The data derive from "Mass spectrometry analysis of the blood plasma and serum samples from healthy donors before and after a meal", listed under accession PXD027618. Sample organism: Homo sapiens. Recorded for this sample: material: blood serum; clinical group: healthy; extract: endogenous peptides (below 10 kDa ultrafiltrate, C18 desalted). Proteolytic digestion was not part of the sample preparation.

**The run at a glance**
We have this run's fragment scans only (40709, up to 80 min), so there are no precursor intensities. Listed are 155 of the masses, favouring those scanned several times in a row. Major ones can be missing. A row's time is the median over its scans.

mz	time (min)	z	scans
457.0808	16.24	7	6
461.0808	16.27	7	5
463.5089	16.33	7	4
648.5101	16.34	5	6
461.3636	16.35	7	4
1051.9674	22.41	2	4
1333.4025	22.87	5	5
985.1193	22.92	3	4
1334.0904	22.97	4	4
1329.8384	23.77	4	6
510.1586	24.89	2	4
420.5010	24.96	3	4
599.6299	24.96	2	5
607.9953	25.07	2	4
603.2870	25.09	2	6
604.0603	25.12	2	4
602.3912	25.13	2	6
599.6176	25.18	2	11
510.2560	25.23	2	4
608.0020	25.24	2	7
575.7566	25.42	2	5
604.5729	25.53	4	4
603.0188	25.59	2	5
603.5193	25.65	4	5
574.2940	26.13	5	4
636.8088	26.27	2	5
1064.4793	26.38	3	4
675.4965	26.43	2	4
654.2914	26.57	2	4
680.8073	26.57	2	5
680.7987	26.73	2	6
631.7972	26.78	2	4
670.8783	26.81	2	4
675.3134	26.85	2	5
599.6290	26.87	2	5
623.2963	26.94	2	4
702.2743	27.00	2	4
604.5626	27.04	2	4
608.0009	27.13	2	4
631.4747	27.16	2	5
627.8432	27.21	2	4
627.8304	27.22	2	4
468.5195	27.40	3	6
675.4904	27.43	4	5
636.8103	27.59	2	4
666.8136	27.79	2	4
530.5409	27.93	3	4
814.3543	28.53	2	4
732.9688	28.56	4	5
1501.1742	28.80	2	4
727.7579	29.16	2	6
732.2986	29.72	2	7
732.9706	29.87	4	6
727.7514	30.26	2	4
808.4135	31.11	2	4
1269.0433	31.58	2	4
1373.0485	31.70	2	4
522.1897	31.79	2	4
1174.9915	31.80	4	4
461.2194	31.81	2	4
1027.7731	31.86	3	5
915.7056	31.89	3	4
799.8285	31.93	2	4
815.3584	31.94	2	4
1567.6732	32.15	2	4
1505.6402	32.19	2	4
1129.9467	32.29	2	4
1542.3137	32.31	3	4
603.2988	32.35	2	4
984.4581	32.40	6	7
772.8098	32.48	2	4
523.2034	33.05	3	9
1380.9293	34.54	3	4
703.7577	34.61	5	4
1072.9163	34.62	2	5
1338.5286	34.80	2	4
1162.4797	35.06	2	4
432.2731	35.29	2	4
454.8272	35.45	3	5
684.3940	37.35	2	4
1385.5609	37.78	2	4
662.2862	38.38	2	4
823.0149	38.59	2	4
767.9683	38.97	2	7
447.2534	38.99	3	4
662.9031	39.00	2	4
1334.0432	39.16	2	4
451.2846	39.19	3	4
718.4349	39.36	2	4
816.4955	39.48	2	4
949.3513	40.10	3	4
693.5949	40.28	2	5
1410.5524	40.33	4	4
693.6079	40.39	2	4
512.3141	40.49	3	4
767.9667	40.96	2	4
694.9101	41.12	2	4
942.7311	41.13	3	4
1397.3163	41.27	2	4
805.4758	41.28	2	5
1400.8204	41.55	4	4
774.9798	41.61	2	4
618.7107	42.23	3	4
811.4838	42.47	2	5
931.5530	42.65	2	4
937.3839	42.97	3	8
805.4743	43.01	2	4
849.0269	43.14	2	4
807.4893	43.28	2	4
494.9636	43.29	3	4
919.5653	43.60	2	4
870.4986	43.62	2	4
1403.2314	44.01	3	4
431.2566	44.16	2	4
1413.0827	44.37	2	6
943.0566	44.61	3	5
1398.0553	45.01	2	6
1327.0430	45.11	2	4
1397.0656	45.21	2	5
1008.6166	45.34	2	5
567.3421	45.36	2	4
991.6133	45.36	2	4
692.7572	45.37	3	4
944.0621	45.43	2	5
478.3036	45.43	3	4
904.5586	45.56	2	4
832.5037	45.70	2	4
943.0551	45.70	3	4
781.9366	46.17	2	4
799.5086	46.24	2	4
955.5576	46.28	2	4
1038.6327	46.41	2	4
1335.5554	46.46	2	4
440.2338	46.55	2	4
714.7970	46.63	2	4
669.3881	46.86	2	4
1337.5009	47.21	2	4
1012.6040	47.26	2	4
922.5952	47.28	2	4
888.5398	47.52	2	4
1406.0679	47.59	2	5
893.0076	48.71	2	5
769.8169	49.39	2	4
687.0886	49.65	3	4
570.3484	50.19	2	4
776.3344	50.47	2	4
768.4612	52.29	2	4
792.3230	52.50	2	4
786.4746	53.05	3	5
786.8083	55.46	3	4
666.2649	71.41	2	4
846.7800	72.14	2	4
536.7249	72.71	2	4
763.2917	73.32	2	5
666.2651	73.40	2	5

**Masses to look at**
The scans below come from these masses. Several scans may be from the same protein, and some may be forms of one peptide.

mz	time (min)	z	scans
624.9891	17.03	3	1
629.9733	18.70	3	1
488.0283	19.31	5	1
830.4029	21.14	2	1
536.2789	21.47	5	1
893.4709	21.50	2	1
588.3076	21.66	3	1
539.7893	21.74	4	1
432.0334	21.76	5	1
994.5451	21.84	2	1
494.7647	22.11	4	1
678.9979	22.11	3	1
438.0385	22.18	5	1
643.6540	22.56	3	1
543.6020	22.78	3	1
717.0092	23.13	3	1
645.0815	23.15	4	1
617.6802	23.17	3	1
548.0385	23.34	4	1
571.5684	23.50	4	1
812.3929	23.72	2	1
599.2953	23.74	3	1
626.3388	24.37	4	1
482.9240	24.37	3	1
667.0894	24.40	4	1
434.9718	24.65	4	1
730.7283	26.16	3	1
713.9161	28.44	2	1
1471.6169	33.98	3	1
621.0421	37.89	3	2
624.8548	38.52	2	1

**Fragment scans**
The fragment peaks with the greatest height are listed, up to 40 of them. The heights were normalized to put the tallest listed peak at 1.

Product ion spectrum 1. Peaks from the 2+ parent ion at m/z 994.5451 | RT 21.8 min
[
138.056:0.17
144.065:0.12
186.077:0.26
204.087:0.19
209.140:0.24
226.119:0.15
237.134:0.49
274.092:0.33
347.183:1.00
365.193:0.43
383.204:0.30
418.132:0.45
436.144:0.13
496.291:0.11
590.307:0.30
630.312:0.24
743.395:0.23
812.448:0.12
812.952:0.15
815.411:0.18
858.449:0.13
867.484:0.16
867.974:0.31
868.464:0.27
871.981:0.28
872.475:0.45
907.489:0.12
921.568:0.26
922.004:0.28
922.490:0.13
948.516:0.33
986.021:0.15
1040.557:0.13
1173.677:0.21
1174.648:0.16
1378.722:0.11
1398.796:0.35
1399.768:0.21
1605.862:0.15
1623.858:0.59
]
Annotated peaks:
a2+ 209.140
internal QP 226.119
b2+ 237.134
b3-H2O+ 347.183
b3+ 365.193
y3+ 383.204
y4+ 496.291
b5+ 590.307
y14++ 812.448
y14++ 13C 812.952
b7+ 815.411
y15-NH3++ 867.974
b15++ 871.981
b15++ 13C 872.475
y8+ 948.516
prec-NH3++ 986.021
b9+ 1040.557
y10+ 1173.677
y12+ 1398.796
b14+ 1605.862
What it could be:
1. HVQPQPQPKPQVQLHVQ: 99%
Source protein: Zyxin (ZYX, Q15942)

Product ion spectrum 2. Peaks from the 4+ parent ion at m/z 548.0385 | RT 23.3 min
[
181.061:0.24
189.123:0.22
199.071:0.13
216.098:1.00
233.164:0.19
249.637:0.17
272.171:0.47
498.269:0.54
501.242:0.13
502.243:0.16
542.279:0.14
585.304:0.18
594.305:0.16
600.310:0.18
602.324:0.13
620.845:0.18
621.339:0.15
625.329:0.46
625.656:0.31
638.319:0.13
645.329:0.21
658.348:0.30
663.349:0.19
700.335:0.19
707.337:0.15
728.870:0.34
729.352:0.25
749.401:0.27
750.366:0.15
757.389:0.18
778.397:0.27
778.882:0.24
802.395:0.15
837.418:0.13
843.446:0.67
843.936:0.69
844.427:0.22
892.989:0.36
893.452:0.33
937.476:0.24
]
Annotated peaks: no assignments
What it could be: unidentified

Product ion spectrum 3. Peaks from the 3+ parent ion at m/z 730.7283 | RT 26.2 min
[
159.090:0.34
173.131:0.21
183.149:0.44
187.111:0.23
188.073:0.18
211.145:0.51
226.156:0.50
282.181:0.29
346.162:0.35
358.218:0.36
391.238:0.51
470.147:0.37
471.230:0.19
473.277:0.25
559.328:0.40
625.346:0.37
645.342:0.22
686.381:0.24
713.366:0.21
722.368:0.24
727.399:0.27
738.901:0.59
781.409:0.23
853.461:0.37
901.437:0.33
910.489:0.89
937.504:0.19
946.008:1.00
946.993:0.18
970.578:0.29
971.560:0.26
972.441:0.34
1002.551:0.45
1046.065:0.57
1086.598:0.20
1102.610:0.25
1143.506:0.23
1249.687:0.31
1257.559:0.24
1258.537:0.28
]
Annotated peaks:
b2+ 187.111
b3-H2O+ 282.181
y3+ 391.238
y5+ 559.328
y15++ 738.901
y17++ 853.461
y18++ 910.489
y19-NH3++ 937.504
y19++ 946.008
y20++ 1002.551
y21++ 1046.065
What it could be:
1. VSLANTQPRGPPASSPAPAPKF: 90%
Source protein: Zyxin (ZYX, Q15942)

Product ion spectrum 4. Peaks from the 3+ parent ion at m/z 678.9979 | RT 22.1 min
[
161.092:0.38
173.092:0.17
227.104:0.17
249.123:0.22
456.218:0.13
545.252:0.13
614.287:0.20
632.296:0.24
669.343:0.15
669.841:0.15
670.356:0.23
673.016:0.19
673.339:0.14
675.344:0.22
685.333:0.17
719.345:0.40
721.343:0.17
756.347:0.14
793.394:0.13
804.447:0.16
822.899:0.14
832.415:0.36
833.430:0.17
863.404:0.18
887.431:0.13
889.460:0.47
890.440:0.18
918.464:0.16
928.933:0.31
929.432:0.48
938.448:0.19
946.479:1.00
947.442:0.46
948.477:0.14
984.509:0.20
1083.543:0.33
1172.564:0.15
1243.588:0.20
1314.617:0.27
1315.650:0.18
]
Annotated peaks:
y2+ 161.092
internal TA 173.092
internal PE 227.104
a2+ 249.123
y11++ 545.252
b6+ 719.345
y7+ 721.343
b16++ 822.899
b7+ 832.415
y9+ 863.404
b17++ 887.431
b8+ 889.460
b18-H2O++ 928.933
b9-NH3+ 929.432
b9+ 946.479
b11+ 1172.564
b12+ 1243.588
What it could be:
1. FESRAQLGGPEAAKSDETAA: 99%
Source protein: Heat shock protein beta-1 (HSPB1, P04792)

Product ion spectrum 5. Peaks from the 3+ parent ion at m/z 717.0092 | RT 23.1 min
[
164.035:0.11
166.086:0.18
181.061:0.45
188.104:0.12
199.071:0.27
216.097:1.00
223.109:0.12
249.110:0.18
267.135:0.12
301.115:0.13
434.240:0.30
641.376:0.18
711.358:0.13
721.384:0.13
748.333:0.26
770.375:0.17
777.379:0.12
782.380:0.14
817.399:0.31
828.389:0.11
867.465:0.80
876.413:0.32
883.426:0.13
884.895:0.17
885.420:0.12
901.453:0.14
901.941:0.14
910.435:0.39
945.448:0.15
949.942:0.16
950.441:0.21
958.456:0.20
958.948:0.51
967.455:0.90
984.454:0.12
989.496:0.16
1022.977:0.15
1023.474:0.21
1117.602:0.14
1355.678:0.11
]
Annotated peaks:
y1+ 166.086
a2+ 188.104
b2-NH3+ 199.071
b2+ 216.097
y2+ 267.135
internal NGE 301.115
y6+ 748.333
y13++ 817.399
y7+ 876.413
y15-H2O++ 901.453
y15-NH3++ 901.941
y15++ 910.435
y16-H2O++ 958.456
y16-NH3++ 958.948
y16++ 967.455
y8+ 989.496
y17-NH3++ 1022.977
y17-NH3++ 13C 1023.474
y9+ 1117.602
y11+ 1355.678
What it could be:
1. SQNGEFMTHKLKHTENTF: 99%
Source protein: Caldesmon (CALD1, Q05682)

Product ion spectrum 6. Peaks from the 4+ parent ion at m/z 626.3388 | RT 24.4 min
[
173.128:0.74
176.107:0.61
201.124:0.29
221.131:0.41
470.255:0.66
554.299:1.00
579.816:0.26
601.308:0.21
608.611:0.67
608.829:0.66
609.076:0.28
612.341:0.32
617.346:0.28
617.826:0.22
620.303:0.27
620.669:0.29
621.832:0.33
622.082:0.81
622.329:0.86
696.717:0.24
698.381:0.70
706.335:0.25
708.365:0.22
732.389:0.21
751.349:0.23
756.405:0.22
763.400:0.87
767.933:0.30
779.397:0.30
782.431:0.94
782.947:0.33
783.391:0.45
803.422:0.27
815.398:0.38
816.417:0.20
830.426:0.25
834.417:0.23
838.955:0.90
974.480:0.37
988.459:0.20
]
Annotated peaks:
b8++ 470.255
b10++ 554.299
prec-H2O++++ 621.832
prec-NH3++++ 622.082
prec-NH3++++ 13C 622.329
y21+++ 696.717
y14++ 698.381
y16++ 782.431
b7+ 783.391
y8-NH3+ 830.426
y10-NH3+ 974.480
What it could be:
1. REEAPSLRPAPPPISGGGYRARPA: 60%
Source protein: Fibrinogen beta chain (FGB, P02675), if the peptide is right

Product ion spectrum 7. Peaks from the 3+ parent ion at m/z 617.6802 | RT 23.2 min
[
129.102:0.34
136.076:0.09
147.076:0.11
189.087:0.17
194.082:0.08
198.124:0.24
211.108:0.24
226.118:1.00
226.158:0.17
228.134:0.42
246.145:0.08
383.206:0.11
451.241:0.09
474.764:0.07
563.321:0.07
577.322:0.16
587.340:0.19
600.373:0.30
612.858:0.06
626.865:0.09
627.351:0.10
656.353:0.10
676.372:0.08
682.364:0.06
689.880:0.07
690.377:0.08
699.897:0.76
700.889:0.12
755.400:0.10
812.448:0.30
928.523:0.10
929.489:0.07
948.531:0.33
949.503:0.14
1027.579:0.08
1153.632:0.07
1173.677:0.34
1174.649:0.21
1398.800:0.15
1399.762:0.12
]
Compared with scan 1, this peptide measures about 137.06 Da lighter. Shared peaks include that scan's y3+, y8+, y10+, y12+ and y14++. Shifted by that mass: that scan's b3+ to 228.134 (b2+ here).
Annotated peaks:
y1+ 147.076
internal QP-CO 198.124
b2-NH3+ 211.108
internal QP 226.118
b2+ 228.134
y2+ 246.145
y3+ 383.206
y8++ 474.764
y10++ 587.340
y12++ 699.897
y13-NH3++ 755.400
y14++ 812.448
y8+ 948.531
y10+ 1173.677
y12+ 1398.800
What it could be:
1. VQPQPQPKPQVQLHVQ: 90%
Source protein: Zyxin (ZYX, Q15942)

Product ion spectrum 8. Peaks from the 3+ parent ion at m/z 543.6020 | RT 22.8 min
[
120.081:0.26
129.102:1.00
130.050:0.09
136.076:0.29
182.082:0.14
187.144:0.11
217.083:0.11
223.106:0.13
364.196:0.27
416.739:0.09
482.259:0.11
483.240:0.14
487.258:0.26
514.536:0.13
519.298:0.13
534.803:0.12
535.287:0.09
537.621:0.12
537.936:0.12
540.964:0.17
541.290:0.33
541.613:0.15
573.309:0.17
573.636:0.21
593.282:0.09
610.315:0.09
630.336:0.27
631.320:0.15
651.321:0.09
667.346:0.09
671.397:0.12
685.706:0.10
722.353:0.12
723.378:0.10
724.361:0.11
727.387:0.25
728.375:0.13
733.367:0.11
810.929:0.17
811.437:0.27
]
Annotated peaks:
imm(Y) 136.076
y1+ 182.082
b4+ 482.259
prec-NH3+++ 537.936
b5-NH3+ 593.282
b5+ 610.315
b12++ 724.361
What it could be:
1. (-17.03)-QEKLQLHESQKDY: 90%
Source protein: Src substrate cortactin (CTTN, Q14247)

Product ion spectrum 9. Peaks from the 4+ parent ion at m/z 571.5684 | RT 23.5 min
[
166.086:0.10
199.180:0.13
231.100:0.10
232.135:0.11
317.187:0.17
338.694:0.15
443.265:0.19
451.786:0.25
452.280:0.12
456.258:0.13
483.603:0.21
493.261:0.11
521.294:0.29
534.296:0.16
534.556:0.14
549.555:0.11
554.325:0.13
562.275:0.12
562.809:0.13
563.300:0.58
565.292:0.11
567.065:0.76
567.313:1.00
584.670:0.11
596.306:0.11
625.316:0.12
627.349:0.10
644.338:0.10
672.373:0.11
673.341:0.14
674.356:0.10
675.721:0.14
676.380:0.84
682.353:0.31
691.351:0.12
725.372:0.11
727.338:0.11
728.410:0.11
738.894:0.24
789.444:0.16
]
Annotated peaks:
a2+ 231.100
y5++ 338.694
y7-NH3++ 443.265
y7++ 451.786
y4+ 563.300
prec-H2O++++ 567.065
prec-NH3++++ 567.313
y16+++ 675.721
y5+ 676.380
b11-H2O++ 682.353
b11++ 691.351
b12-H2O++ 738.894
What it could be:
1. EEKQQPLREKDIIIKREM: 60%
Source protein: Protein diaphanous homolog 1 (DIAPH1, O60610), if the peptide is right

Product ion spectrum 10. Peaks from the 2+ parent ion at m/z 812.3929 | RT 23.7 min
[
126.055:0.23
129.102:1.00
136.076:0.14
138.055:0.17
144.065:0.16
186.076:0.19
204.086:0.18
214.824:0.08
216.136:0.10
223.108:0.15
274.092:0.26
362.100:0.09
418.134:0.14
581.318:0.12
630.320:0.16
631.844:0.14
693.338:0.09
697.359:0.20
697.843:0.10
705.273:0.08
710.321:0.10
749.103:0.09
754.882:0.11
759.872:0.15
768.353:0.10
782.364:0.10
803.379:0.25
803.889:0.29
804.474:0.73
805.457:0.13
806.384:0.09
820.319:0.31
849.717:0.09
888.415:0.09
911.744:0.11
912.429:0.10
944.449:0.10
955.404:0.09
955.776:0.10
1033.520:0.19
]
Annotated peaks:
b3+ 362.100
y10++ 581.318
y11++ 631.844
y12++ 697.359
y13++ 754.882
b13++ 759.872
prec-H2O++ 803.379
prec-NH3++ 803.889
y7+ 804.474
b7+ 820.319
What it could be:
1. DDMTKNDPFKARVS: 90%
Source protein: Zyxin (ZYX, Q15942)

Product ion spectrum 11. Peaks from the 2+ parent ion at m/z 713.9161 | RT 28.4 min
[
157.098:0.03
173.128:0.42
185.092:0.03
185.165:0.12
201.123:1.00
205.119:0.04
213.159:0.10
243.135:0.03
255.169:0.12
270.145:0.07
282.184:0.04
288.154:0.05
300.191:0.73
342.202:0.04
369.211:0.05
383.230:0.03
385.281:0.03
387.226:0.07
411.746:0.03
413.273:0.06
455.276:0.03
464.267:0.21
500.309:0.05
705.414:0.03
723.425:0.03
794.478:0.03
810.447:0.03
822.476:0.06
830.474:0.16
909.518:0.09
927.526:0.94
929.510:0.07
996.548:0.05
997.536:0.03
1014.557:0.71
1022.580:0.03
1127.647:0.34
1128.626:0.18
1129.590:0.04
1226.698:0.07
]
Annotated peaks:
internal SP-CO 157.098
a2+ 173.128
internal SP 185.092
internal LV-CO 185.165
b2+ 201.123
y2+ 205.119
internal LV 213.159
b3-H2O+ 282.184
y3-H2O+ 288.154
b3+ 300.191
a4+ 385.281
b4+ 413.273
y9++ 464.267
b5+ 500.309
y8+ 830.474
y9-H2O+ 909.518
y9+ 927.526
y10-H2O+ 996.548
y10-NH3+ 997.536
y10+ 1014.557
y11+ 1127.647
What it could be:
1. SLVISPPVRTATVS: 90%
Source protein: Bridging integrator 2 (BIN2, Q9UBW5)

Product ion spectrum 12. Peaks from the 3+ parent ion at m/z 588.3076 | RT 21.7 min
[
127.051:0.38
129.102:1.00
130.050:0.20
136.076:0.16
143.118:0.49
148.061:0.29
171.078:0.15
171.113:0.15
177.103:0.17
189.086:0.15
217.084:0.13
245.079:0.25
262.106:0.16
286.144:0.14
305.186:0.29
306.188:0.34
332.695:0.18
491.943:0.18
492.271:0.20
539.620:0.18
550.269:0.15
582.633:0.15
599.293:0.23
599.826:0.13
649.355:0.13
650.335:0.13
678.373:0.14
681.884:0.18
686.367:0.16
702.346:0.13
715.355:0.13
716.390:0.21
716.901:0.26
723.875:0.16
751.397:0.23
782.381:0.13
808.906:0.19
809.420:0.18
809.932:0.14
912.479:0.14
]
Annotated peaks:
y1-H2O+ 130.050
a2+ 143.118
y1+ 148.061
b2+ 171.113
y2-NH3+ 245.079
y2+ 262.106
prec-NH3+++ 582.633
b11++ 599.826
b12++ 649.355
y13-H2O++ 723.875
b14++ 751.397
b8+ 912.479
What it could be:
1. GIQKDRVDKSAVGFNE: 90%
Source protein: Hematopoietic lineage cell-specific protein (HCLS1, P14317)

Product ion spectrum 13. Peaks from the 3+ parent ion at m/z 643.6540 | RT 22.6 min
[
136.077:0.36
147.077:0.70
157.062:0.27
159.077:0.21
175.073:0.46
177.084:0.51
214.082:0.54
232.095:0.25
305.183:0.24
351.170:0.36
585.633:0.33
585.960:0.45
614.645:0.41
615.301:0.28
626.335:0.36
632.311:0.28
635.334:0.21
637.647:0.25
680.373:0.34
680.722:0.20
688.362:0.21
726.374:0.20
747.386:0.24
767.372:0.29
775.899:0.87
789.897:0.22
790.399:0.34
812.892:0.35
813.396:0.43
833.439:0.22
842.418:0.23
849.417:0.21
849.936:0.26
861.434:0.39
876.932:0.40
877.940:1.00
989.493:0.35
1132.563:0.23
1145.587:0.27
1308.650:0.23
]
Annotated peaks:
imm(Y) 136.077
a2+ 147.077
b2-H2O+ 157.062
y2-H2O+ 159.077
b2+ 175.073
y2+ 177.084
b3-H2O+ 214.082
b3+ 232.095
y3+ 305.183
y17+++ 585.633
y18+++ 614.645
prec-H2O+++ 637.647
y14++ 747.386
y15-NH3++ 767.372
y15++ 775.899
y7+ 790.399
b16++ 812.892
b16++ 13C 813.396
y16++ 849.417
y8+ 861.434
b17++ 876.932
y17++ 877.940
y9+ 989.493
y11+ 1145.587
y12+ 1308.650
What it could be:
1. SSGFGGKYGVQADRVDKSA: 99%
Source protein: Src substrate cortactin (CTTN, Q14247)

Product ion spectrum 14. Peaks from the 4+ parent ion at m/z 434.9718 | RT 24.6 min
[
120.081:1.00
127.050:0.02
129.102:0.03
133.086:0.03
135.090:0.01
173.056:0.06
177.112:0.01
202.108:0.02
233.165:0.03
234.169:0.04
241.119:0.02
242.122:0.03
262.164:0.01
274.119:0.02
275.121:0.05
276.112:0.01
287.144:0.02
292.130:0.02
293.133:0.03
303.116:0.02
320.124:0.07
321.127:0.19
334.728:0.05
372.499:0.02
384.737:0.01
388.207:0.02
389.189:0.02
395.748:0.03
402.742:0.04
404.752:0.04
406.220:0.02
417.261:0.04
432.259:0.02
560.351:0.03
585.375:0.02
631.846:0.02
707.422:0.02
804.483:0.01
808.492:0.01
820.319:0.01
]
Annotated peaks:
imm(F) 120.081
y7++ 402.742
y4+ 432.259
y5+ 560.351
y11++ 631.846
y6+ 707.422
y7+ 804.483
What it could be:
1. LDDMTKNDPFKARVS: 90%
Source protein: Zyxin (ZYX, Q15942)

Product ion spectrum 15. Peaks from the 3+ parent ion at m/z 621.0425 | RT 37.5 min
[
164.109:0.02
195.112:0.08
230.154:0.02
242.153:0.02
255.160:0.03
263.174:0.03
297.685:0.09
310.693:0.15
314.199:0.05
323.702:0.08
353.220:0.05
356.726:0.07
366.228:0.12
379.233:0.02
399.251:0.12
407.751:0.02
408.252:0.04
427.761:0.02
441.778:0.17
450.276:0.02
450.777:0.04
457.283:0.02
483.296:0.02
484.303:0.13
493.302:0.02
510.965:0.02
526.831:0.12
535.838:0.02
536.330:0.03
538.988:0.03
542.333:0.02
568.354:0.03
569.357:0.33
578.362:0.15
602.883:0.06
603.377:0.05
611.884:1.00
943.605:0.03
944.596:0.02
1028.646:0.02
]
Annotated peaks:
b3+ 242.153
What it could be:
1. ALGLGGAVLGVGLSLGPVPLT: 40%
2. IIRYGPGHGLLQRRKP: 20%
Source protein: Zinc transporter ZIP5 (SLC39A5, Q6ZMH5), if the peptide is right

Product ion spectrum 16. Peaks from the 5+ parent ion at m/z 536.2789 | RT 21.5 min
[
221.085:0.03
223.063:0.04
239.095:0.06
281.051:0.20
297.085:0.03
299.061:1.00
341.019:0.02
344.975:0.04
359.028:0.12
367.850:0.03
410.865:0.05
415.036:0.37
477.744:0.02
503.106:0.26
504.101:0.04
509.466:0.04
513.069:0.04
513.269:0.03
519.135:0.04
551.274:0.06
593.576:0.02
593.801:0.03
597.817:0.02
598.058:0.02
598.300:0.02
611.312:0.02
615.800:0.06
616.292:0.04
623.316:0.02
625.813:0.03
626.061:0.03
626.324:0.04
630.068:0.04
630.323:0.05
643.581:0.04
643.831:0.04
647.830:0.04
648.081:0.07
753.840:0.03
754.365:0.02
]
Annotated peaks:
b9+++ 367.850
b10+++ 410.865
b8-H2O++ 477.744
b9++ 551.274
y15+++ 598.300
b10++ 615.800
b12++ 753.840
What it could be:
1. RRRGETESEEFEKLKQKQQEAA: 60%
Source protein: Caldesmon (CALD1, Q05682), if the peptide is right

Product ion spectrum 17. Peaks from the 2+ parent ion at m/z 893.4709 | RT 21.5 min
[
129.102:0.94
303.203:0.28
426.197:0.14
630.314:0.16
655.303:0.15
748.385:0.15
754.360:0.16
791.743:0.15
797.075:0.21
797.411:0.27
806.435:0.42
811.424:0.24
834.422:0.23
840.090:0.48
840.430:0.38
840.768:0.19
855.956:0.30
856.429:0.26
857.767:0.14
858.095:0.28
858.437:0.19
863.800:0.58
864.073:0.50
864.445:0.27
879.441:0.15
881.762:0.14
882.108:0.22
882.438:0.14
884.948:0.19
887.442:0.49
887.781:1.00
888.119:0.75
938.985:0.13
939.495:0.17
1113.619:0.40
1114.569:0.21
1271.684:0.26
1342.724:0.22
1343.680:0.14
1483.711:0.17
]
Annotated peaks:
y3+ 303.203
b5-H2O+ 426.197
b8-H2O+ 655.303
b17-H2O++ 797.411
b17++ 806.435
b18++ 855.956
prec-NH3++ 884.948
y11+ 1113.619
y13+ 1271.684
y14+ 1342.724
b16+ 1483.711
What it could be:
1. SSPTAAGTPNKETAGLKVG: 90%
Source protein: Caldesmon (CALD1, Q05682)

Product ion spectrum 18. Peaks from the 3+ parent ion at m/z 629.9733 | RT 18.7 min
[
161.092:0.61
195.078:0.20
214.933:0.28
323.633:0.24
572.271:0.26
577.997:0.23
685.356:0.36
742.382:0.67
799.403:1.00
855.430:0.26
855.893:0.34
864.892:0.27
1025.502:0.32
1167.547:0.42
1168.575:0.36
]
Compared with scan 4, the neutral mass is about 147.07 Da lighter. Recurring here: that scan's y2+. Moved by the same mass: scan 4's b6+ to 572.271 (b5+ here), b7+ to 685.356 (b6+ here), b8+ to 742.382 (b7+ here), b9+ to 799.403 (b8+ here), b11+ to 1025.502 (b10+ here).
Annotated peaks:
y2+ 161.092
b5+ 572.271
b6+ 685.356
b7+ 742.382
b8+ 799.403
b17-NH3++ 855.893
b10+ 1025.502
What it could be:
1. ESRAQLGGPEAAKSDETAA: 90%
Source protein: Heat shock protein beta-1 (HSPB1, P04792)

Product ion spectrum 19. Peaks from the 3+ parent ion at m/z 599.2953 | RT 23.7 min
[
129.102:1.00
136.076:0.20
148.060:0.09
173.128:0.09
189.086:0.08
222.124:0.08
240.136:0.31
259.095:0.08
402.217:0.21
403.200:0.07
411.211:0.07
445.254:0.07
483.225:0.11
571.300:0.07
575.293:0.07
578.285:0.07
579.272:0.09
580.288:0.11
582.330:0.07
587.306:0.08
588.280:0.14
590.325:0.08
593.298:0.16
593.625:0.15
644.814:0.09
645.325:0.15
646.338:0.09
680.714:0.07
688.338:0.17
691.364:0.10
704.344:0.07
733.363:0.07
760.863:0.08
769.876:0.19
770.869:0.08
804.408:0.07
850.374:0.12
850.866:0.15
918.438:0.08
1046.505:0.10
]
Annotated peaks:
imm(Y) 136.076
y1+ 148.060
b2-H2O+ 240.136
y2-H2O+ 259.095
y6++ 402.217
b3-H2O+ 403.200
y9-H2O++ 579.272
y9++ 588.280
prec-H2O+++ 593.298
prec-NH3+++ 593.625
y10++ 644.814
y11++ 688.338
y12-H2O++ 760.863
y12++ 769.876
y7+ 918.438
y8+ 1046.505
What it could be:
1. EKYSLEQDIREKEE: 99%
Source protein: Epidermal growth factor receptor substrate 15-like 1 (EPS15L1, Q9UBC2)

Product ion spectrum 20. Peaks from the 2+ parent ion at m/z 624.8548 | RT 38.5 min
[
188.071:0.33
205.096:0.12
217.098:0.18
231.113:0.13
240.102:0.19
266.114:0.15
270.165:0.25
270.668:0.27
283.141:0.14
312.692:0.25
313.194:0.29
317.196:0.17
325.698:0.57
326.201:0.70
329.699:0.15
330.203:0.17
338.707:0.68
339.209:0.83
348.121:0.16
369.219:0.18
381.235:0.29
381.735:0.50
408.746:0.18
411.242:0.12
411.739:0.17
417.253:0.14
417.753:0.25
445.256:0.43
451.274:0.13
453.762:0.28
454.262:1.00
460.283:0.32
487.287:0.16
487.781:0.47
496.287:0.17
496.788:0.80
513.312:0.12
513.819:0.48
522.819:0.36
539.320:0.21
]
Annotated peaks: no assignments
What it could be: unidentified

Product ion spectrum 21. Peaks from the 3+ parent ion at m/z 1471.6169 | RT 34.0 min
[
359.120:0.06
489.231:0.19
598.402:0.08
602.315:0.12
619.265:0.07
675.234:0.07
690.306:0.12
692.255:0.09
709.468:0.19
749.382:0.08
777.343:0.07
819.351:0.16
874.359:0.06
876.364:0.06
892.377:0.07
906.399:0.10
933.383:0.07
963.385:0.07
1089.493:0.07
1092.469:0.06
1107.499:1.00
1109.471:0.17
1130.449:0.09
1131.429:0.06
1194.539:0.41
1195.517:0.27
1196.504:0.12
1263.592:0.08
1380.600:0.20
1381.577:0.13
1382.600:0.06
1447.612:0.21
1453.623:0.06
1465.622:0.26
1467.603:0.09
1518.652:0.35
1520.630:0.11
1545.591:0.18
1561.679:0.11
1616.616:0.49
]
Annotated peaks: no assignments
What it could be: no confident match

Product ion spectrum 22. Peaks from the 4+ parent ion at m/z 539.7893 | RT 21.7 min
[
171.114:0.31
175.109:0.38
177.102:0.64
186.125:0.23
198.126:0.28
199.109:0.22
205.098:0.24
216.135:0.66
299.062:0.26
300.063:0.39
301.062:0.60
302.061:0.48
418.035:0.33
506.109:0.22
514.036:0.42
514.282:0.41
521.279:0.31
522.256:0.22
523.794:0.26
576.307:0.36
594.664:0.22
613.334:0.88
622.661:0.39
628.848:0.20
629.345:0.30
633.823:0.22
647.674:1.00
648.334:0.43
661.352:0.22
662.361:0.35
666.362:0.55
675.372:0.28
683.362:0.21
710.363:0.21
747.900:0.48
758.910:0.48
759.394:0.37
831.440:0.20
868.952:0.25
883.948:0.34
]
Annotated peaks:
internal GI 171.114
y2+ 175.109
internal GF-CO 177.102
internal KG 186.125
b2-H2O+ 198.126
b2-NH3+ 199.109
internal GF 205.098
b2+ 216.135
y10++ 523.794
y6+ 576.307
y12-H2O++ 628.848
y12-NH3++ 629.345
y19+++ 647.674
b19+++ 661.352
b7+ 662.361
y13++ 666.362
y7+ 675.372
y14++ 747.900
y16-H2O++ 831.440
y17++ 868.952
What it could be:
1. SKGFGGKYGIDKDKVDKSAVG: 90%
Source protein: Src substrate cortactin (CTTN, Q14247)

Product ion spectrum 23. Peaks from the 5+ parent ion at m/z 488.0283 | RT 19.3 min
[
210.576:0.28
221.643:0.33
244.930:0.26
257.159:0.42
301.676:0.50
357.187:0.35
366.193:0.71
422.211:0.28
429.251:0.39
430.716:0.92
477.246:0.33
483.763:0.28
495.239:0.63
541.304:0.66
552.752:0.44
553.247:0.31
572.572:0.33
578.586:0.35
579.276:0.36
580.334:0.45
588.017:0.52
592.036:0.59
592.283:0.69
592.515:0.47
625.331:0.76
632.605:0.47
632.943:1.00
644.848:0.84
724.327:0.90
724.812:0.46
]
Annotated peaks:
y5++ 301.676
b3+ 357.187
y6++ 366.193
y7++ 430.716
y8++ 495.239
b5+ 541.304
y9++ 552.752
y15+++ 632.605
y15+++ 13C 632.943
b12++ 724.327
y12++ 724.812
What it could be:
1. AERIAYQRNDDDEEEAARER: 90%
Source protein: Caldesmon (CALD1, Q05682)

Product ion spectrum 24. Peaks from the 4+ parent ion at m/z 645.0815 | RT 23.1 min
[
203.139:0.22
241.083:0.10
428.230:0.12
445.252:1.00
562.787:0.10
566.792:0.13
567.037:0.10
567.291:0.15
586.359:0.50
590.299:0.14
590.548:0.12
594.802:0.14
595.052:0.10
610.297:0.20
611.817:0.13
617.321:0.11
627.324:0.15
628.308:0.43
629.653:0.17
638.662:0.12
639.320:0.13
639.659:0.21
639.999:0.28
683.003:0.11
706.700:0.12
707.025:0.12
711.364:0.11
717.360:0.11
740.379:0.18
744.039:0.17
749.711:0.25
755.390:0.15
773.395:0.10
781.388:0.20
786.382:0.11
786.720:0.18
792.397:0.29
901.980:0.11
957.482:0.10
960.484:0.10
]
Annotated peaks:
y2+ 203.139
y20++++ 627.324
b17+++ 706.700
b12++ 717.360
b18+++ 749.711
b13++ 781.388
b19+++ 792.397
b15++ 901.980
What it could be:
1. AEKPEREAKEQHQKLWEEQLA: 90%
Source protein: Glucosidase 2 subunit beta (PRKCSH, P14314)

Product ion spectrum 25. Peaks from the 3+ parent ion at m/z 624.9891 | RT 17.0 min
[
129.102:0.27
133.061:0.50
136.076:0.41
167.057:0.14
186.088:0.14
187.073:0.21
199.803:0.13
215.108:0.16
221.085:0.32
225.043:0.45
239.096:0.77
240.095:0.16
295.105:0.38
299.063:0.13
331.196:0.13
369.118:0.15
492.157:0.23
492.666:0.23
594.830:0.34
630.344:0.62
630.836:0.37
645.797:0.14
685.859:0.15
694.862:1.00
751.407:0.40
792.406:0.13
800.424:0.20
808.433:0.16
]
Annotated peaks:
b2+ 187.073
b3-H2O+ 240.095
y6++ 331.196
y11++ 594.830
y12++ 630.344
y13-H2O++ 685.859
y13++ 694.862
y14++ 751.407
y15++ 808.433
What it could be:
1. ADANLEAGNVKETRASRA: 90%
Source protein: Fibrillin-1 (FBN1, P35555)

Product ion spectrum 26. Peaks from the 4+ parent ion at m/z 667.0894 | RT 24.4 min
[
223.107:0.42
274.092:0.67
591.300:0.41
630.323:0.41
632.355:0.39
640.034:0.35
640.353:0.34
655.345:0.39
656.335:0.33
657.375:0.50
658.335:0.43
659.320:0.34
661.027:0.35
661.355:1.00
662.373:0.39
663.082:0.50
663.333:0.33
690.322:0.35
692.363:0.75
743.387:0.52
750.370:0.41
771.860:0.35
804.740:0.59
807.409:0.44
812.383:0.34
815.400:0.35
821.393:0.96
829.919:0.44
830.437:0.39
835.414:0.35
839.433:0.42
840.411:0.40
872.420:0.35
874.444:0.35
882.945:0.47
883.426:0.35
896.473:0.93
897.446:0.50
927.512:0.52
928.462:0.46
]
Annotated peaks:
b6+ 655.345
b12++ 690.322
y7+ 692.363
b13++ 771.860
b22+++ 807.409
b14-H2O++ 812.383
b14++ 821.393
y8+ 839.433
b23+++ 840.411
y9+ 896.473
y17-H2O++ 928.462
What it could be:
1. (-17.03)-QGKTEKHESQKDYVKGFGGKFGVQ: 90%
Source protein: Src substrate cortactin (CTTN, Q14247)

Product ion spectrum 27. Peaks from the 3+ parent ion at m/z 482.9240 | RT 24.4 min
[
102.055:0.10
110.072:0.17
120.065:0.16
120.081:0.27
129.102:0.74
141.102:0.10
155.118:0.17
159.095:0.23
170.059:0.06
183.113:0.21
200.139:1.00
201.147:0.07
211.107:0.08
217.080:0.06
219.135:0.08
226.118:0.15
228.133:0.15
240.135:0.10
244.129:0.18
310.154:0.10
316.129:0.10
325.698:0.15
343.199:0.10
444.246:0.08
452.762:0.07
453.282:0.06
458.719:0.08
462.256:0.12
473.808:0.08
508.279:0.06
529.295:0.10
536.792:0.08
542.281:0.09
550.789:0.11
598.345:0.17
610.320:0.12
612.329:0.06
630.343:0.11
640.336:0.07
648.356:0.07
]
Annotated peaks:
y1-H2O+ 102.055
y1+ 120.065
imm(W) 159.095
a2+ 200.139
b2-NH3+ 211.107
y2+ 219.135
b2+ 228.133
internal VDK 343.199
y4-H2O+ 444.246
y8++ 452.762
y4+ 462.256
y9-H2O++ 508.279
y10++ 610.320
y6-H2O+ 630.343
y6+ 648.356
What it could be:
1. NLWEKQSVDKVT: 99%
Source protein: Caldesmon (CALD1, Q05682)

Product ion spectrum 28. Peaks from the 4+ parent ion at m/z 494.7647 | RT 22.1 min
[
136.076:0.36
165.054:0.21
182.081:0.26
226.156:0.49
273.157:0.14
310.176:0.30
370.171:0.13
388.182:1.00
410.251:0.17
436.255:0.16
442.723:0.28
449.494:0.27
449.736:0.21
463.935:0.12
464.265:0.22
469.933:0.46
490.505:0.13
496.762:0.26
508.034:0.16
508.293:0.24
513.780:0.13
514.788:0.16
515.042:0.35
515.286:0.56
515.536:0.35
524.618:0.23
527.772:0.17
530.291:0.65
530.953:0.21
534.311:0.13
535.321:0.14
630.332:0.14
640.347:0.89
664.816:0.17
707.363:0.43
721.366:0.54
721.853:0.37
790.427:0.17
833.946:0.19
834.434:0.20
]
Annotated peaks:
imm(Y) 136.076
y1+ 182.081
b3+ 273.157
y2+ 310.176
b4-H2O+ 370.171
b4+ 388.182
prec-NH3++++ 490.505
y13+++ 530.291
y4+ 535.321
y16+++ 630.332
b12++ 664.816
b13++ 721.366
b15++ 833.946
What it could be:
1. SGKDPDRFRPDGLPKKY: 90%
Source protein: Serum amyloid A-4 protein (SAA4, P35542)

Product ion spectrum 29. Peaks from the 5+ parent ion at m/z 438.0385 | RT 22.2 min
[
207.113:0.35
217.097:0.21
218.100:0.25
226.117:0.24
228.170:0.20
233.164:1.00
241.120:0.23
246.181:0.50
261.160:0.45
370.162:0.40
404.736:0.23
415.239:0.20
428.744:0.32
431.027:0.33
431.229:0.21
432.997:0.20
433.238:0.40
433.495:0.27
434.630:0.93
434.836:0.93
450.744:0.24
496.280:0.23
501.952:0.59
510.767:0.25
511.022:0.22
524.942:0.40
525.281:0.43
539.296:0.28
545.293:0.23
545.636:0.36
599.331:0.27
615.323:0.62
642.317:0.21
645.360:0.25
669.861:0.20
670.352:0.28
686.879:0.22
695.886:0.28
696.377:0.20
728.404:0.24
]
Annotated peaks:
y2-H2O+ 228.170
b2-NH3+ 241.120
y2+ 246.181
b3-NH3+ 370.162
y7++ 404.736
prec-NH3^5 434.630
y13+++ 524.942
y13+++ 13C 525.281
y11++ 669.861
What it could be:
1. KEEVKSFMDRKKGFTEVK: 60%
Source protein: Caldesmon (CALD1, Q05682), if the peptide is right

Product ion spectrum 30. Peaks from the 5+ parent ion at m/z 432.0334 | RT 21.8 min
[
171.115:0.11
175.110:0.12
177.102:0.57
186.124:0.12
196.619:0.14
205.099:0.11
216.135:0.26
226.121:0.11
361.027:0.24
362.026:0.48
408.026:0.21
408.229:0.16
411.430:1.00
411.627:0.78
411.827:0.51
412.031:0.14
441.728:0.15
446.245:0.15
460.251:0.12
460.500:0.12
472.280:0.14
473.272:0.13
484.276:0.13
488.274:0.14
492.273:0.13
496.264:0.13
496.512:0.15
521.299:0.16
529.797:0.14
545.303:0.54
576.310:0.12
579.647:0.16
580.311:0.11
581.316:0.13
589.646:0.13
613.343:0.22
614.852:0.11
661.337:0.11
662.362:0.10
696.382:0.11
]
Same neutral mass as scan 22, in a different charge state and at about the same time. Shared peaks include that scan's b2+, b7+, b19+++, y2+ and y6+.
Annotated peaks:
y2+ 175.110
b2+ 216.135
b9++ 441.728
y6+ 576.310
y17+++ 579.647
y11++ 581.316
b19+++ 661.337
b7+ 662.362
What it could be:
1. SKGFGGKYGIDKDKVDKSAVG: 90%
Source protein: Src substrate cortactin (CTTN, Q14247)

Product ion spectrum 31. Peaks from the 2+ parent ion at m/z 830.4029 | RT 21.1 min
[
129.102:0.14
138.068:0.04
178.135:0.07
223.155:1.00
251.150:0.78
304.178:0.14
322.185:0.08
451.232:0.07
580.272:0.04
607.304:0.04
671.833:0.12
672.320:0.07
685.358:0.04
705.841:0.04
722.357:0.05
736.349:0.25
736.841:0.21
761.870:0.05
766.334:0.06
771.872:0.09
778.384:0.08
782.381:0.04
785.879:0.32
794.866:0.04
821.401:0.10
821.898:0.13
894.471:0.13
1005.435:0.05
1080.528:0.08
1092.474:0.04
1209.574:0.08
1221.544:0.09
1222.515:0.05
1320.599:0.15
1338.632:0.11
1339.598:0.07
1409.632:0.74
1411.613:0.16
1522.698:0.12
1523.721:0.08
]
Annotated peaks:
a2+ 223.155
b2+ 251.150
b3-H2O+ 304.178
b3+ 322.185
b4+ 451.232
b5+ 580.272
b10++ 607.304
b11++ 671.833
b12++ 736.349
y13++ 761.870
b7+ 766.334
b13++ 785.879
prec-H2O++ 821.401
prec-NH3++ 821.898
y7+ 894.471
y9+ 1080.528
y10+ 1209.574
y11-H2O+ 1320.599
y11+ 1338.632
y12+ 1409.632
What it could be:
1. HIAEEADRKYEEVA: 99%
Source protein: Tropomyosin alpha-4 chain (TPM4, P67936) (or a close relative)

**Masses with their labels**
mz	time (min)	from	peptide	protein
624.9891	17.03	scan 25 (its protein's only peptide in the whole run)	ADANLEAGNVKETRASRA	FBN1 (rests on one peptide)
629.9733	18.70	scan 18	ESRAQLGGPEAAKSDETAA	HSPB1
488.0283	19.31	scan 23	AERIAYQRNDDDEEEAARER	CALD1
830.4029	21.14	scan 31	HIAEEADRKYEEVA	TPM4 (or a close relative)
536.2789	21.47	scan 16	RRRGETESEEFEKLKQKQQEAA (uncertain)	CALD1, if the peptide is right
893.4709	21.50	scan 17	SSPTAAGTPNKETAGLKVG	CALD1
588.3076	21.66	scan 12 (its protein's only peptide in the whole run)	GIQKDRVDKSAVGFNE	HCLS1 (rests on one peptide)
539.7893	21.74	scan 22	SKGFGGKYGIDKDKVDKSAVG	CTTN
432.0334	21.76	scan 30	SKGFGGKYGIDKDKVDKSAVG	CTTN
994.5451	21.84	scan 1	HVQPQPQPKPQVQLHVQ	ZYX
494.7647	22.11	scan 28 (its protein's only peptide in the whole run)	SGKDPDRFRPDGLPKKY	SAA4 (rests on one peptide)
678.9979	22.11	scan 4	FESRAQLGGPEAAKSDETAA	HSPB1
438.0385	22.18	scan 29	KEEVKSFMDRKKGFTEVK (uncertain)	CALD1, if the peptide is right
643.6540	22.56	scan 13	SSGFGGKYGVQADRVDKSA	CTTN
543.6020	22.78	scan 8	(-17.03)-QEKLQLHESQKDY	CTTN
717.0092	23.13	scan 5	SQNGEFMTHKLKHTENTF	CALD1
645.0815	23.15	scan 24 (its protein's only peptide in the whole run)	AEKPEREAKEQHQKLWEEQLA	PRKCSH (rests on one peptide)
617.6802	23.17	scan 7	VQPQPQPKPQVQLHVQ	ZYX
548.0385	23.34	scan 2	unlabelled	-
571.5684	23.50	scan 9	EEKQQPLREKDIIIKREM (uncertain)	DIAPH1, if the peptide is right
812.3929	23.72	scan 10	DDMTKNDPFKARVS	ZYX
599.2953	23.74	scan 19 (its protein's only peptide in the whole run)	EKYSLEQDIREKEE	EPS15L1 (rests on one peptide)
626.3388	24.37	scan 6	REEAPSLRPAPPPISGGGYRARPA (uncertain)	FGB, if the peptide is right
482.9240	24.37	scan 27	NLWEKQSVDKVT	CALD1
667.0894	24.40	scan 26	(-17.03)-QGKTEKHESQKDYVKGFGGKFGVQ	CTTN
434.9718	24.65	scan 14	LDDMTKNDPFKARVS	ZYX
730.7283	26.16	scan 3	VSLANTQPRGPPASSPAPAPKF	ZYX
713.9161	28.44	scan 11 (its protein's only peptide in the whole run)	SLVISPPVRTATVS	BIN2 (rests on one peptide)
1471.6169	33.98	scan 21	unlabelled	-
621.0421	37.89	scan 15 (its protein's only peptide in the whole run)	ALGLGGAVLGVGLSLGPVPLT (only a guess)	SLC39A5, if the peptide is right (rests on one peptide)
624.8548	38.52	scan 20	unlabelled	-

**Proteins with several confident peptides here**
- Scans 1, 3, 7, 10 and 14: 5 peptides of Zyxin (ZYX, Q15942). These scans cover residues 155-169, 223-239 and 245-266 of its 572 residues.
- Scans 4 and 18: 2 peptides of Heat shock protein beta-1 (HSPB1, P04792). These scans cover residues 185-204 of its 205 residues.
- Scans 5, 17, 23 and 27: 4 peptides of Caldesmon (CALD1, Q05682). These scans cover residues 22-41, 493-510, 723-741 and 777-788 of its 793 residues. Scans 16 and 29 may belong here too.
- Scans 8, 13, 22, 26 and 30: 4 peptides of Src substrate cortactin (CTTN, Q14247). These scans cover residues 155-173, 192-212, 216-239 and 253-265 of its 550 residues.